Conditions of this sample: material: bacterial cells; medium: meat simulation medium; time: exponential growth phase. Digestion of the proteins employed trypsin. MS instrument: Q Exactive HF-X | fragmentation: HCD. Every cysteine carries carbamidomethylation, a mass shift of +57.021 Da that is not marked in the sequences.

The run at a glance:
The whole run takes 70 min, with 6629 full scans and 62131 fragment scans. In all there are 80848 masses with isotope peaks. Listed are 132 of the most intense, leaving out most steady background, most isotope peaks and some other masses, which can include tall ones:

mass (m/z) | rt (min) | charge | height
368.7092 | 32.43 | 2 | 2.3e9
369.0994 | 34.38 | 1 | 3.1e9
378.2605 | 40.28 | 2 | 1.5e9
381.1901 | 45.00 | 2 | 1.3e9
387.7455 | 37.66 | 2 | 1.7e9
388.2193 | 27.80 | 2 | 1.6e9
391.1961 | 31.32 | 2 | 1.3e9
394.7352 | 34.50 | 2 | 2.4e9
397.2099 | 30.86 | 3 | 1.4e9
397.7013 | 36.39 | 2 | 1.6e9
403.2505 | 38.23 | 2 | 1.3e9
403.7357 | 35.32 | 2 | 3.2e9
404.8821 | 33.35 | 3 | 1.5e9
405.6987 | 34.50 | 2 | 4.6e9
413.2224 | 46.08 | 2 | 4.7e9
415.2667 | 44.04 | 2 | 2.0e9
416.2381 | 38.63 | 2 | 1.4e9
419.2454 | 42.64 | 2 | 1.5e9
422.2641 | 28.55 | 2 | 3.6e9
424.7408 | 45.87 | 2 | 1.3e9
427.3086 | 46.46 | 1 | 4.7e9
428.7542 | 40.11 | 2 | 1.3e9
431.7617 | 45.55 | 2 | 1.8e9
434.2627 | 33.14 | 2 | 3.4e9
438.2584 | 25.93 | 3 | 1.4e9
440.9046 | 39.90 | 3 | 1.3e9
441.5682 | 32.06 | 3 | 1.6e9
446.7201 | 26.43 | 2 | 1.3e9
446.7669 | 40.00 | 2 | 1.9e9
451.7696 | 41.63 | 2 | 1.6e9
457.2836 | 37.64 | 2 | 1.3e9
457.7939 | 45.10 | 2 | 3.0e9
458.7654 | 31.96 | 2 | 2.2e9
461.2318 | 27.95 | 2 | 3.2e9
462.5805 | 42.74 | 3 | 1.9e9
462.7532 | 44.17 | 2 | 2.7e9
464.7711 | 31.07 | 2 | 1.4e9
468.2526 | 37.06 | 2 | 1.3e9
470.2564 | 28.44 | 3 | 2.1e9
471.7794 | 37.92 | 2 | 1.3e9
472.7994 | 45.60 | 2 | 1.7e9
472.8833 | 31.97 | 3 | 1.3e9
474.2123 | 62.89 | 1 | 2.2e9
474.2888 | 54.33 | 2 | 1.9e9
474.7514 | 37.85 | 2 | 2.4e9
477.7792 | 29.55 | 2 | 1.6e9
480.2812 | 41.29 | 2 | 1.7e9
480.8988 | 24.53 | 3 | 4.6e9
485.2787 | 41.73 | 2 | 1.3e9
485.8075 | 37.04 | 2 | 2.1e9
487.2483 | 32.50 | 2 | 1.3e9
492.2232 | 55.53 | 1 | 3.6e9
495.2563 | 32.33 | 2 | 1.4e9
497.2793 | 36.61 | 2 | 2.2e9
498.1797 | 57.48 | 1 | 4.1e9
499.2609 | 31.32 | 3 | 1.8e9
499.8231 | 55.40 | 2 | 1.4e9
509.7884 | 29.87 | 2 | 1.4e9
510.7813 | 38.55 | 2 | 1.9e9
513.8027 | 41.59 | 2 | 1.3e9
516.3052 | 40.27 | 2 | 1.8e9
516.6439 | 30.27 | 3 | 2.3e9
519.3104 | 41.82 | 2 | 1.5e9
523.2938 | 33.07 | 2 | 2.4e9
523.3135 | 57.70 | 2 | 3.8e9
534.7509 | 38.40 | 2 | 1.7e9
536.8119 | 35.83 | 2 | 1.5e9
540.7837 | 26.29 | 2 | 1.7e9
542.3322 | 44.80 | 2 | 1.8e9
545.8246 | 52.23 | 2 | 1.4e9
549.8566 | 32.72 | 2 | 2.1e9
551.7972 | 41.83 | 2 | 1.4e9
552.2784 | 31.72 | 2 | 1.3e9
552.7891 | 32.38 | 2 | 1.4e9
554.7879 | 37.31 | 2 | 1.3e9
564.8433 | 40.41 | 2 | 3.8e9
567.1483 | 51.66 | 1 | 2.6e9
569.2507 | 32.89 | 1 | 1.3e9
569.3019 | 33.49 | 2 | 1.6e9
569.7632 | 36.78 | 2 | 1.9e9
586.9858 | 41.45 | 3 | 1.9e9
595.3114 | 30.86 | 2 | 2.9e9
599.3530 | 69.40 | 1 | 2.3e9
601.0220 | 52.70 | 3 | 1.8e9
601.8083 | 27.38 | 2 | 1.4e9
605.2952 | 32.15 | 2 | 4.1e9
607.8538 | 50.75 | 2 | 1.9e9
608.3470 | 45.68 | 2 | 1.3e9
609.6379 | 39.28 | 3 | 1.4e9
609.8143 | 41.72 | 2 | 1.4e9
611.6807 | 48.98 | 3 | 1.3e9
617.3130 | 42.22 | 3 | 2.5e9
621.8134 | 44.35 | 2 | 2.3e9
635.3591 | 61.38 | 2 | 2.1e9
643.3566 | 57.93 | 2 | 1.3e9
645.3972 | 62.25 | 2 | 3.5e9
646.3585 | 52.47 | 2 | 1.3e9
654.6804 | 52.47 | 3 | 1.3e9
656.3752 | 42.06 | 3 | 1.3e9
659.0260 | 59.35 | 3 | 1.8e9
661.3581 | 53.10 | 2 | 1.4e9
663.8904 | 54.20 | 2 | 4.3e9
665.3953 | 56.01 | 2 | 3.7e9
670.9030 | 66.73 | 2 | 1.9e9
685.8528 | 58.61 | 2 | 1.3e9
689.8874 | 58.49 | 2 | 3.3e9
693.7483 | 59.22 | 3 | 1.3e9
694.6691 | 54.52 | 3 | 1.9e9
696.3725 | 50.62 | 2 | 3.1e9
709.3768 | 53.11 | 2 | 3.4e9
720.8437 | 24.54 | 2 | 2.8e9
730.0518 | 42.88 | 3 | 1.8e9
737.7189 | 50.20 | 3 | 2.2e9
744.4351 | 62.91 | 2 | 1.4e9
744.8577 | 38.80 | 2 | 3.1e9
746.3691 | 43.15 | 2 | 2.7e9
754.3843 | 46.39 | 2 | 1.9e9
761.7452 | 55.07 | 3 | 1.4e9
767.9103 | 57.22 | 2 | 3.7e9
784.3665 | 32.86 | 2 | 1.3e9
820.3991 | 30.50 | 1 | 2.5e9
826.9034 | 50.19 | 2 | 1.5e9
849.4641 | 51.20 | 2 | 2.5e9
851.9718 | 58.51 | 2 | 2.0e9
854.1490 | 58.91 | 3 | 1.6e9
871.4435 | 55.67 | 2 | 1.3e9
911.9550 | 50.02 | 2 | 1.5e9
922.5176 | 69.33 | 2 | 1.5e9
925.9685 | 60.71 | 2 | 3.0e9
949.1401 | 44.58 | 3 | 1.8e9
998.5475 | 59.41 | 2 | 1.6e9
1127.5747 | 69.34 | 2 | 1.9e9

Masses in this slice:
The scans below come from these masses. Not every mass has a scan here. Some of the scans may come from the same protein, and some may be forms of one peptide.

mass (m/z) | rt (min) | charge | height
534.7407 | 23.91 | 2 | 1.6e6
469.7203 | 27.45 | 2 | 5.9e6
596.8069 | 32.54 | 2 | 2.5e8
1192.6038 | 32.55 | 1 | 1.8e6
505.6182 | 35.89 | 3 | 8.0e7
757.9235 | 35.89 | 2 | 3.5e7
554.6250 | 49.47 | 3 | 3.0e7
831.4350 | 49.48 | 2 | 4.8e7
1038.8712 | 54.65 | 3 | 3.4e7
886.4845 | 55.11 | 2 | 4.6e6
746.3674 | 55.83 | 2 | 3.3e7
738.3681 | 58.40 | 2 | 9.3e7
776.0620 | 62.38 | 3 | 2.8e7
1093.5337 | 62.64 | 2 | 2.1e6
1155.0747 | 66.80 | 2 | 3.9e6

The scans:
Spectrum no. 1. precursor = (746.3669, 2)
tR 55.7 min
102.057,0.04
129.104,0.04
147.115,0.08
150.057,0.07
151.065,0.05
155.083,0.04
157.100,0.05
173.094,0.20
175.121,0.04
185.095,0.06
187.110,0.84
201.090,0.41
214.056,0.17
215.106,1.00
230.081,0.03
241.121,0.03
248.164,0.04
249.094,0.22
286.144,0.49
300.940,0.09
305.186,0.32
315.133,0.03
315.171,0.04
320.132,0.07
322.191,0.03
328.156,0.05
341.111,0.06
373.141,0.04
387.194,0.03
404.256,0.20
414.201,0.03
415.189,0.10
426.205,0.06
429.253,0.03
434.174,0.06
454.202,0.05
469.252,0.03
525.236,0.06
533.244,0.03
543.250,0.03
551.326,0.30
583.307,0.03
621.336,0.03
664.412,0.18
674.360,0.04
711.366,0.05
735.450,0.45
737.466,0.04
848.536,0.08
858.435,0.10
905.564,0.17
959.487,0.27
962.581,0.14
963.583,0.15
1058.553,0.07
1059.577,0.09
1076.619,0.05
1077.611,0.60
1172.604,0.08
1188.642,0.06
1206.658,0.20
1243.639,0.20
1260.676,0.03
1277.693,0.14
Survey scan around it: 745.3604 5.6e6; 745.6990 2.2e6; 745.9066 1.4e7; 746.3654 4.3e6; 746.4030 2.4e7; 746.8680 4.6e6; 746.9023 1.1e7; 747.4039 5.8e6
Peptide matches: {"TM[+15.9949]ANVTFQNFFR": "90%"}
Source protein: Protein translocase subunit SecA (secA, A0AAW9JZ44)
Peak annotations: 175.121: y1 | 185.095: b2-CH4SO | 249.094: b2 | 320.132: b3 | 322.191: y2 | 434.174: b4 | 533.244: b5 | 583.307: y4 | 711.366: y5 | 858.435: y6 | 959.487: y7 | 1058.553: y8 | 1172.604: y9 | 1243.639: y10

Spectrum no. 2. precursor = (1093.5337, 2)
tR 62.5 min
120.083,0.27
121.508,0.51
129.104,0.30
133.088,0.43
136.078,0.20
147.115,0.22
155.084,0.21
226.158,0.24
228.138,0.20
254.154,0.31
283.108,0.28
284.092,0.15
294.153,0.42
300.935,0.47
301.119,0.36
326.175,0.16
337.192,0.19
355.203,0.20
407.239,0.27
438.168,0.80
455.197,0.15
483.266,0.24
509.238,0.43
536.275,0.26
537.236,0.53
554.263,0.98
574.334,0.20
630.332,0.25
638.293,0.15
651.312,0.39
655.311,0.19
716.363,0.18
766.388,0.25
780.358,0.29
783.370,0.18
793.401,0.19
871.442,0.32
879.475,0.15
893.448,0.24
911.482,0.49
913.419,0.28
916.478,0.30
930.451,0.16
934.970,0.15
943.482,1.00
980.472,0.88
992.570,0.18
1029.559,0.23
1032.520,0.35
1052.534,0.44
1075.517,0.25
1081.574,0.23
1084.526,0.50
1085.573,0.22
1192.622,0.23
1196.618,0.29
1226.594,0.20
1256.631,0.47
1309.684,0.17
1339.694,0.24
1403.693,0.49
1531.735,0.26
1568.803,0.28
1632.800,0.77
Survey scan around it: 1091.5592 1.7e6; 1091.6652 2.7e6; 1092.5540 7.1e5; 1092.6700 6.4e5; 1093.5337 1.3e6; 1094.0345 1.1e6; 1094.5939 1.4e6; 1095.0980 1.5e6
Peptide matches: {"QGDPGVTQFYLSLEDELM[+15.9949]K": "99%"}
Source protein: Protein translocase subunit SecA (secA, A0AAW9JZ44)
Peak annotations: 120.083: Imm-F | 129.104: y1-H2O | 136.078: Imm-Y | 147.115: y1 | 155.084: int. PG | 254.154: int. PGV | 283.108: b3-H2O | 284.092: b3-NH3 | 294.153: y2 | 301.119: b3 | 355.203: int. PGVT | 407.239: y3 | 438.168: b5-NH3 | 455.197: b5 | 483.266: int. PGVTQ | 536.275: y4 | 537.236: b6-NH3 | 554.263: b6 | 630.332: int. PGVTQF | 638.293: b7-NH3 | 651.312: y5 | 655.311: b7 | 766.388: y12(2+) | 780.358: y6 | 783.370: b8 | 893.448: y7 | 911.482: y16-CH4SO(2+) | 913.419: b9-NH3 | 916.478: y8-CH4SO | 930.451: b9 | 934.970: y16-NH3(2+) | 943.482: y16(2+) | 980.472: y8 | 1029.559: y9-CH4SO | 1075.517: b10-H2O | 1084.526: p-H2O(2+) | 1192.622: y10-CH4SO | 1256.631: y10 | 1339.694: y11-CH4SO | 1403.693: y11 | 1531.735: y12 | 1568.803: y13-CH4SO | 1632.800: y13

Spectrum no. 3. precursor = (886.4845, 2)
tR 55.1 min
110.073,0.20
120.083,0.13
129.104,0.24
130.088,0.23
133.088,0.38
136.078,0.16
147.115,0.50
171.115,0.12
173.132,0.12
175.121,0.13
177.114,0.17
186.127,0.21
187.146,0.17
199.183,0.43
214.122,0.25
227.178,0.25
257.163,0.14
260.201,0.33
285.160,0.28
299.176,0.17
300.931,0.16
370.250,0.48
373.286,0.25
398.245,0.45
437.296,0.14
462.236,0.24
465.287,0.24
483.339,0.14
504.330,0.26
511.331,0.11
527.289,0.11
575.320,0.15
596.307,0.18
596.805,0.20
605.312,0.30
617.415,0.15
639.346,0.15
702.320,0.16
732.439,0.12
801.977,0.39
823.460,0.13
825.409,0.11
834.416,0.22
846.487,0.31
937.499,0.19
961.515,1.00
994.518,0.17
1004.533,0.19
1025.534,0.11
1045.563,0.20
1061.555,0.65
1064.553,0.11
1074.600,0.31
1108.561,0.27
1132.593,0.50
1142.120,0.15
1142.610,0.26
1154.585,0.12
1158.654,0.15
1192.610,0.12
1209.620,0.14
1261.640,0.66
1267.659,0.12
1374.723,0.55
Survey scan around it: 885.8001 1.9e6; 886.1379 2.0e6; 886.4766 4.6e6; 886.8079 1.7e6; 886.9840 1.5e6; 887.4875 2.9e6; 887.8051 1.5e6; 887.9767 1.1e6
Peptide matches: {"LGAGVIEAGGLCVIGTER": "99%"}
Source protein: Protein translocase subunit SecA (secA, A0AAW9JZ44)
Peak annotations: 171.115: b2 | 175.121: y1 | 285.160: int. GAGV | 299.176: b4 | 370.250: a5 | 398.245: b5 | 462.236: y4 | 483.339: a6 | 511.331: b6 | 575.320: y5 | 1004.533: y9 | 1061.555: y10 | 1132.593: y11 | 1261.640: y12 | 1374.723: y13

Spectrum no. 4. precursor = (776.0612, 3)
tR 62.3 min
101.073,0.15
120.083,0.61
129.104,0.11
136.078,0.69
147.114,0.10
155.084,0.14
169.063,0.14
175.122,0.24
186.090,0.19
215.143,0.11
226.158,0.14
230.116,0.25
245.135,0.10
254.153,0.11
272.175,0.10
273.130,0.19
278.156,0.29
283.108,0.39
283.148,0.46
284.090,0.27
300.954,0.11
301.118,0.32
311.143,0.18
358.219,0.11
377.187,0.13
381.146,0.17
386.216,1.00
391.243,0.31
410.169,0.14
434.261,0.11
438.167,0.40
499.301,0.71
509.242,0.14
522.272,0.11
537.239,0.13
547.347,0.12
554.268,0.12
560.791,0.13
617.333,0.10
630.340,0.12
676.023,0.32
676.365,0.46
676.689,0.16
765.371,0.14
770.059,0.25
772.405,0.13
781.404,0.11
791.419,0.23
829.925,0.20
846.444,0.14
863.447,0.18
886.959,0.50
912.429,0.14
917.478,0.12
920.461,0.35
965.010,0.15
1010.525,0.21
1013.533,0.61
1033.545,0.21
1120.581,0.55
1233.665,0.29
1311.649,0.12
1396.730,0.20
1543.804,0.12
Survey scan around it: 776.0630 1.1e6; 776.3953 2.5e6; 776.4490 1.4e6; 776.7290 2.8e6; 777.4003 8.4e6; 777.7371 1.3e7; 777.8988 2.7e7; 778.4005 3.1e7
Against scan 2, this peptide measures about 140.11 Da heavier. Recurring here: that scan's b3 and b6. Shifted by that mass: scan 2's y2 to 434.261 (y3 here), y3 to 547.347 (y4 here), y5 to 791.419 (y6 here), y6 to 920.461 (y7 here), y7 to 1033.545 (y8 here).
Peptide matches: {"QGDPGVTQFYLSLEDELMKR": "99%"}
Source protein: Protein translocase subunit SecA (secA, A0AAW9JZ44)
Peak annotations: 101.073: a1 | 120.083: Imm-F | 136.078: Imm-Y | 155.084: int. PG | 169.063: b2-NH3 | 175.122: y1 | 186.090: b2 | 230.116: int. TQ | 245.135: int. LM | 254.153: int. PGV | 283.108: b3-H2O | 283.148: int. FY-CO | 284.090: b3-NH3 | 301.118: b3 | 311.143: int. FY | 377.187: int. TQF | 381.146: b4-NH3 | 434.261: y3 | 438.167: b5-NH3 | 537.239: b6-NH3 | 547.347: y4 | 554.268: b6 | 560.791: y9(2+) | 617.333: y10(2+) | 676.023: y17(3+) | 765.371: b8-H2O | 770.059: p-H2O(3+) | 772.405: y12(2+) | 791.419: y6 | 886.959: y14(2+) | 912.429: b9-H2O | 920.461: y7 | 965.010: y16(2+) | 1013.533: y17(2+) | 1033.545: y8 | 1120.581: y9 | 1233.665: y10 | 1396.730: y11 | 1543.804: y12

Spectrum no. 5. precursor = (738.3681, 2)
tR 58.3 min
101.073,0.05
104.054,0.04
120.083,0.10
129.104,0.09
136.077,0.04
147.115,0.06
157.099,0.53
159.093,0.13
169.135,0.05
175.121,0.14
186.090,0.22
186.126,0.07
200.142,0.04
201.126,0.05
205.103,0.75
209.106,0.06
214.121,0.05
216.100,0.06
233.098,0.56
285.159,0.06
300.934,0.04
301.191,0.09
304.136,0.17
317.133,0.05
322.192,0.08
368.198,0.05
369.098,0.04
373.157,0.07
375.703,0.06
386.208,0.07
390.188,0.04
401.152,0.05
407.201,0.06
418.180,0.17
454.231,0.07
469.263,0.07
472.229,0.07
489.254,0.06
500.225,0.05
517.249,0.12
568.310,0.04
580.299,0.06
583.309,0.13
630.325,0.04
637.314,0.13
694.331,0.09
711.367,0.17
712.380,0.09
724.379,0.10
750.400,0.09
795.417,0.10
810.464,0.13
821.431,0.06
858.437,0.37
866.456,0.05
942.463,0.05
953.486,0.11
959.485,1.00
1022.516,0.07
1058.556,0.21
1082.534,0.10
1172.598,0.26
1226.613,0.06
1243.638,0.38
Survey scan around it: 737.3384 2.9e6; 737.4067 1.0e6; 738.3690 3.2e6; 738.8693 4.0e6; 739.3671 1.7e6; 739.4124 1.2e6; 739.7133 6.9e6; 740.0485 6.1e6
Compared with scan 1, the neutral mass is about 16.00 Da lighter. Recurring here: scan 1's y2, y4, y5, y6, y7, y8, y9 and y10. Moved by the same mass: that scan's b2 to 233.098, b3 to 304.136, b4 to 418.180, b5 to 517.249.
Peptide matches: {"TMANVTFQNFFR": "99%"}
Source protein: Protein translocase subunit SecA (secA, A0AAW9JZ44)
Peak annotations: 101.073: Imm-Q | 104.054: Imm-M | 120.083: Imm-F | 175.121: y1 | 186.090: int. AN | 186.126: int. NV-CO | 201.126: int. VT | 205.103: a2 | 214.121: int. NV | 233.098: b2 | 285.159: int. ANV | 304.136: b3 | 317.133: int. MAN | 322.192: y2 | 386.208: int. ANVT | 390.188: a4 | 401.152: b4-NH3 | 418.180: b4 | 469.263: y3 | 489.254: a5 | 500.225: b5-NH3 | 517.249: b5 | 583.309: y4 | 711.367: y5 | 858.437: y6 | 942.463: y7-NH3 | 959.485: y7 | 1058.556: y8 | 1172.598: y9 | 1226.613: y10-NH3 | 1243.638: y10

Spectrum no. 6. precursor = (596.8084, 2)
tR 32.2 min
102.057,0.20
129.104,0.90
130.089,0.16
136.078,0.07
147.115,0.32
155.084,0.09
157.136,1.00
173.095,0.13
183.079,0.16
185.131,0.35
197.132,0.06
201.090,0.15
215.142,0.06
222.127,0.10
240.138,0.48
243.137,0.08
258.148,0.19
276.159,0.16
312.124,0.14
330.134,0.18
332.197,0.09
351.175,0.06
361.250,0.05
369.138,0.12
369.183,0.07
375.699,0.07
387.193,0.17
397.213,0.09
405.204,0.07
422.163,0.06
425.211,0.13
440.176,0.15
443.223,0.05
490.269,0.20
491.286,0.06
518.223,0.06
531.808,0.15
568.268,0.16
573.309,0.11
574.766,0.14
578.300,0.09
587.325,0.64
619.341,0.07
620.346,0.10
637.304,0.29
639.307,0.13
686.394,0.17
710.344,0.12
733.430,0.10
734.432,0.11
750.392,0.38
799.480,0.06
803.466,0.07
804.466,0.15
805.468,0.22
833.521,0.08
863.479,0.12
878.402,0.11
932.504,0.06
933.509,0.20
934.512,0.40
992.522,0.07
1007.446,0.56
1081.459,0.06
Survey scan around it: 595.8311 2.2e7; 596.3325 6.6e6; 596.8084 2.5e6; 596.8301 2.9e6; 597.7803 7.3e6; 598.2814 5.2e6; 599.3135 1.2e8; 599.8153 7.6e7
Peptide matches: {"EAEIIM[+15.9949]SAGQK": "99%"}
Source protein: Protein translocase subunit SecA (secA, A0AAW9JZ44)
Peak annotations: 102.057: a1 | 129.104: y1-H2O | 130.089: y1-NH3 | 147.115: y1 | 173.095: a2 | 183.079: b2-H2O | 201.090: b2 | 258.148: y2-NH3 | 312.124: b3-H2O | 330.134: b3 | 332.197: y3 | 375.699: y7(2+) | 425.211: b4-H2O | 443.223: b4 | 490.269: y5 | 573.309: y6-CH4SO | 637.304: y6 | 686.394: y7-CH4SO | 750.392: y7 | 799.480: y8-CH4SO | 863.479: y8 | 992.522: y9

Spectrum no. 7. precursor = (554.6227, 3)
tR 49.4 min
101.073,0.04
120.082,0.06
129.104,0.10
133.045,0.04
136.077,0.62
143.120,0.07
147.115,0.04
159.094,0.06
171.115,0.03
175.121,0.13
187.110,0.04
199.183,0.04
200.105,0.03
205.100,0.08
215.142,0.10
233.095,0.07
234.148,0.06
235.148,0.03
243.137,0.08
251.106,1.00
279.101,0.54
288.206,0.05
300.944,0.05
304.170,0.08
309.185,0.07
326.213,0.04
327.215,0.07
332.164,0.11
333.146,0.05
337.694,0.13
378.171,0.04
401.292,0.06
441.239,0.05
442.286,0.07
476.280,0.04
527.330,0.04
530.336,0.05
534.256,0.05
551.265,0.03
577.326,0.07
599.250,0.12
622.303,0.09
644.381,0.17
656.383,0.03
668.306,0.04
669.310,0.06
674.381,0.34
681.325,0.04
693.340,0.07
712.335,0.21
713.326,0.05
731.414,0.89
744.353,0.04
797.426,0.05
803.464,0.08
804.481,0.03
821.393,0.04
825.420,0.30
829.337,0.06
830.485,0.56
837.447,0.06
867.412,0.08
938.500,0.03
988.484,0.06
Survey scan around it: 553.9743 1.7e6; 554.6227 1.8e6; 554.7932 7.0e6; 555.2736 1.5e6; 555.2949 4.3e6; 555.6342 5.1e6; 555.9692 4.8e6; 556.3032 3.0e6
Peptide matches: {"DDRPDLLYPTLESK": "90%"}
Source protein: Protein translocase subunit SecA (secA, A0AAW9JZ44)
Peak annotations: 129.104: y1-H2O | 136.077: Imm-Y | 147.115: y1 | 234.148: y2 | 337.694: y6(2+) | 441.239: int. PTLE | 476.280: y4 | 577.326: y5 | 599.250: b5 | 674.381: y6 | 712.335: b6 | 797.426: a7 | 825.420: b7 | 837.447: y7 | 988.484: b8
Apparently also in the isolation window: GKLDIIAQQAANFDR/3 at m/z 553.97, with 175.121: y1 | 527.330: b5 | 551.265: y4 | 622.303: y5 | 693.340: y6

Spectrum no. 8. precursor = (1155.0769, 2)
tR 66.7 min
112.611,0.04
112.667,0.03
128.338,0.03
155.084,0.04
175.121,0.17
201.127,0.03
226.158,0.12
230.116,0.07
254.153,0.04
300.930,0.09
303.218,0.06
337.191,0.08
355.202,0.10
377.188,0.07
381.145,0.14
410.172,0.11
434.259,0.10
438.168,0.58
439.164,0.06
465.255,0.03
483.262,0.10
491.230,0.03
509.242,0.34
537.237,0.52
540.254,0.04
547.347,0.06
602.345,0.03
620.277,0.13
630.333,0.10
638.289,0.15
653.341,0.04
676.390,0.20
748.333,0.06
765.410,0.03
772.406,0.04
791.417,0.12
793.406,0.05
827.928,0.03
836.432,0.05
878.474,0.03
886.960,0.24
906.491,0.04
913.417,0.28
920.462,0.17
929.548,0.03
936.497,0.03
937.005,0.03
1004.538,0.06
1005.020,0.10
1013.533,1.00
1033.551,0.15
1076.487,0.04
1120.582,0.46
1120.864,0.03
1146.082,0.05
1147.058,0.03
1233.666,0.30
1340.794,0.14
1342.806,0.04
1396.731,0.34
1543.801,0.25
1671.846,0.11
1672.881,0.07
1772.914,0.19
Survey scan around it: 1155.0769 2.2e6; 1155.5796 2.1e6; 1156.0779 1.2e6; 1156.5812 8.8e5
Against scan 4, this peptide measures about 17.02 Da lighter. The peaks in common include that scan's y8, y9, y10, y11, y12, y12(2+), y14(2+) and y17(2+). Shifted by that mass: that scan's b6 to 537.237.
Peptide matches: {"[-17.0265]-QGDPGVTQFYLSLEDELMKR": "99%"}
Source protein: Protein translocase subunit SecA (secA, A0AAW9JZ44)
Peak annotations: 155.084: int. PG | 175.121: y1 | 201.127: int. VT | 230.116: int. TQ | 254.153: int. PGV | 303.218: y2 | 355.202: int. PGVT | 377.188: int. TQF | 381.145: b4 | 410.172: a5 | 434.259: y3 | 438.168: b5 | 483.262: int. PGVTQ | 509.242: a6 | 537.237: b6 | 540.254: int. TQFY | 547.347: y4 | 620.277: b7-H2O | 630.333: int. PGVTQF | 638.289: b7 | 676.390: y5 | 748.333: b8-H2O | 772.406: y12(2+) | 791.417: y6 | 827.928: y13-NH3(2+) | 836.432: y13(2+) | 886.960: y14(2+) | 913.417: b9 | 920.462: y7 | 936.497: y15(2+) | 937.005: y15(2+) M+1 | 1005.020: y17-NH3(2+) | 1013.533: y17(2+) | 1033.551: y8 | 1076.487: b10 | 1120.582: y9 | 1233.666: y10 | 1396.731: y11 | 1543.801: y12 | 1772.914: y14

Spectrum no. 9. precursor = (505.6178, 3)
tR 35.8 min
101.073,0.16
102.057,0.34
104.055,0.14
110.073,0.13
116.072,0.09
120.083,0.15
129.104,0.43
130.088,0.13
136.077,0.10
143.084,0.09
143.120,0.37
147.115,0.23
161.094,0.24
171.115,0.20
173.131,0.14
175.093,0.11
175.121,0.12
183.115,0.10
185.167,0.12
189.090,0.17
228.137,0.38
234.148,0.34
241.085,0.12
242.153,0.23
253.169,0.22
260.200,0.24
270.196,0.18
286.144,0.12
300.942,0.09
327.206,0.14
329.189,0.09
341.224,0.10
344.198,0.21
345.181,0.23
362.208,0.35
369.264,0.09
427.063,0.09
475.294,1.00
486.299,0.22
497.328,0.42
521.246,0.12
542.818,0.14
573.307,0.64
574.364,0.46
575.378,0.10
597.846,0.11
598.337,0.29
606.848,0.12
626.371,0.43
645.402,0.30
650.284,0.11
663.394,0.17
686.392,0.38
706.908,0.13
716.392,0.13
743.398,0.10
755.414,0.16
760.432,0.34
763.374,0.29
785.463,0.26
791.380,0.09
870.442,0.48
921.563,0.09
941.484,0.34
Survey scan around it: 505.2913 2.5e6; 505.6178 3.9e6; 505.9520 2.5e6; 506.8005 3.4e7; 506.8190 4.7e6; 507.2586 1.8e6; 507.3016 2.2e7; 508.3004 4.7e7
Peptide matches: {"LRVQEEDAVIQSK": "99%"}
Source protein: Protein translocase subunit SecA (secA, A0AAW9JZ44)
Peak annotations: 101.073: Imm-Q | 102.057: Imm-E | 129.104: y1-H2O | 130.088: y1-NH3 | 143.120: int. AV-CO | 147.115: y1 | 171.115: int. AV | 228.137: int. VQ | 234.148: y2 | 242.153: int. IQ | 253.169: b2-NH3 | 270.196: b2 | 286.144: int. DAV | 329.189: int. IQS | 341.224: int. VIQ | 344.198: y3-H2O | 345.181: y3-NH3 | 362.208: y3 | 369.264: b3 | 475.294: y4 | 497.328: b4 | 574.364: y5 | 626.371: b5 | 645.402: y6 | 743.398: y7-NH3 | 755.414: b6 | 760.432: y7 | 870.442: b7 | 941.484: b8

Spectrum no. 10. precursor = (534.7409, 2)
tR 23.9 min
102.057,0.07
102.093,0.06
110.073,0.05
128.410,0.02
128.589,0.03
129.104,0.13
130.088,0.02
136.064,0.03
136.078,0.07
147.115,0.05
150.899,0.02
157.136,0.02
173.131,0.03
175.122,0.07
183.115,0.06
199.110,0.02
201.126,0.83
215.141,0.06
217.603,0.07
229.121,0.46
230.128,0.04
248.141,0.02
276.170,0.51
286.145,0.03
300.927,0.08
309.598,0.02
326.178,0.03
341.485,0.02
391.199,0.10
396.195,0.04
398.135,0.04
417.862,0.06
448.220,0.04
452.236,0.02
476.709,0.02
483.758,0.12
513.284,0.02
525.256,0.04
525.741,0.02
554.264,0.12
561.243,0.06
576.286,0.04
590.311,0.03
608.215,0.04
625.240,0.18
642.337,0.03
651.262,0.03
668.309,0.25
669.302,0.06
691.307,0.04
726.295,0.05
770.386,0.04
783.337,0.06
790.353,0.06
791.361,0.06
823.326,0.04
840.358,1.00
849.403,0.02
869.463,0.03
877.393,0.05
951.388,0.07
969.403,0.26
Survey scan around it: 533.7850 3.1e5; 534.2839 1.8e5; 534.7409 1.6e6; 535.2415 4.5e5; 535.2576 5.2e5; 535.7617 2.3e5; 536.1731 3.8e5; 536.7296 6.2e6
Peptide matches: {"VEGN[+0.9840]NYDTR": "90%", "VEGNN[+0.9840]YDTR": "5%"}
Same sequence; the site is what is uncertain.
Source protein: Protein translocase subunit SecA (secA, A0AAW9JZ44)
Peak annotations for the first candidate: 102.057: Imm-E | 136.078: Imm-Y | 175.122: y1 | 201.126: a2 | 229.121: b2 | 276.170: y2 | 286.145: b3 | 391.199: y3 | 554.264: y4 | 668.309: y5 | 783.337: y6 | 823.326: y7-NH3 | 840.358: y7 | 951.388: y8-H2O | 969.403: y8

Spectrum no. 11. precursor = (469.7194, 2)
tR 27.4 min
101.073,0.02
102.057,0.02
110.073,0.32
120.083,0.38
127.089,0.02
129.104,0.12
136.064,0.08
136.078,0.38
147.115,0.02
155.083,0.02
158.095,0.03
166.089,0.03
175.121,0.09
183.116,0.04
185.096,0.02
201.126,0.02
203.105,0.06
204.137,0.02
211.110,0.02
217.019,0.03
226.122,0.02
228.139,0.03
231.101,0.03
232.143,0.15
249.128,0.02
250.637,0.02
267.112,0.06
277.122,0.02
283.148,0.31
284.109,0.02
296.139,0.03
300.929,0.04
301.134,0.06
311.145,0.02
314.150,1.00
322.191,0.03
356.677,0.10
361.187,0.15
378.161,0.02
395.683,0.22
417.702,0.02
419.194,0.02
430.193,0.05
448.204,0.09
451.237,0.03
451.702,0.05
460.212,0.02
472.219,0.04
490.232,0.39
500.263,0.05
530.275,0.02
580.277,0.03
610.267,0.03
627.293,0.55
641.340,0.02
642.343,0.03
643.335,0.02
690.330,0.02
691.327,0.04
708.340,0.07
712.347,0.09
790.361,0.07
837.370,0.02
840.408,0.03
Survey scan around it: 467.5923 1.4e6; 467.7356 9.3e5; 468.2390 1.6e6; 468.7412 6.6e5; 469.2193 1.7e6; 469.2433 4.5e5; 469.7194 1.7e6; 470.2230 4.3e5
Peptide matches: {"TEQEEFR": "90%"}
Source protein: Protein translocase subunit SecA (secA, A0AAW9JZ44)
Peak annotations: 101.073: Imm-Q | 102.057: Imm-E | 120.083: Imm-F | 158.095: y1-NH3 | 175.121: y1 | 203.105: a2 | 231.101: b2 | 322.191: y2 | 419.194: y6(2+) | 451.237: y3 | 580.277: y4 | 690.330: y5-H2O | 708.340: y5 | 837.370: y6

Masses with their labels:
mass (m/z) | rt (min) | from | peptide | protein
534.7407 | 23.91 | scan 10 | VEGN[+0.9840]NYDTR (site uncertain) | secA
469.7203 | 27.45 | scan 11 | TEQEEFR | secA
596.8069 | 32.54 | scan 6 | EAEIIM[+15.9949]SAGQK | secA
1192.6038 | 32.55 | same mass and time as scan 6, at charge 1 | EAEIIM[+15.9949]SAGQK | secA
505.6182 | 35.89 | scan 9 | LRVQEEDAVIQSK | secA
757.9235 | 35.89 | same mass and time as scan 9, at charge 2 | LRVQEEDAVIQSK | secA
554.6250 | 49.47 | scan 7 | DDRPDLLYPTLESK | secA
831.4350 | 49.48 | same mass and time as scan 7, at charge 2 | DDRPDLLYPTLESK | secA
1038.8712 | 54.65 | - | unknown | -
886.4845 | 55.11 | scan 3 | LGAGVIEAGGLCVIGTER | secA
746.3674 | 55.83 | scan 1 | TM[+15.9949]ANVTFQNFFR | secA
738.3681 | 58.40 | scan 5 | TMANVTFQNFFR | secA
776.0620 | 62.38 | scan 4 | QGDPGVTQFYLSLEDELMKR | secA
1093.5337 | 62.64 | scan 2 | QGDPGVTQFYLSLEDELM[+15.9949]K | secA
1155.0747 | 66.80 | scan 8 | [-17.0265]-QGDPGVTQFYLSLEDELMKR | secA

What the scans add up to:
- Scans 1, 2, 3, 4, 5, 6, 7, 8, 9, 10 and 11: 9 peptides of Protein translocase subunit SecA (secA, A0AAW9JZ44). These scans cover residues 351-362, 376-382, 401-414, 467-477, 495-512, 529-548, 561-573 and 586-594 of its 839 residues.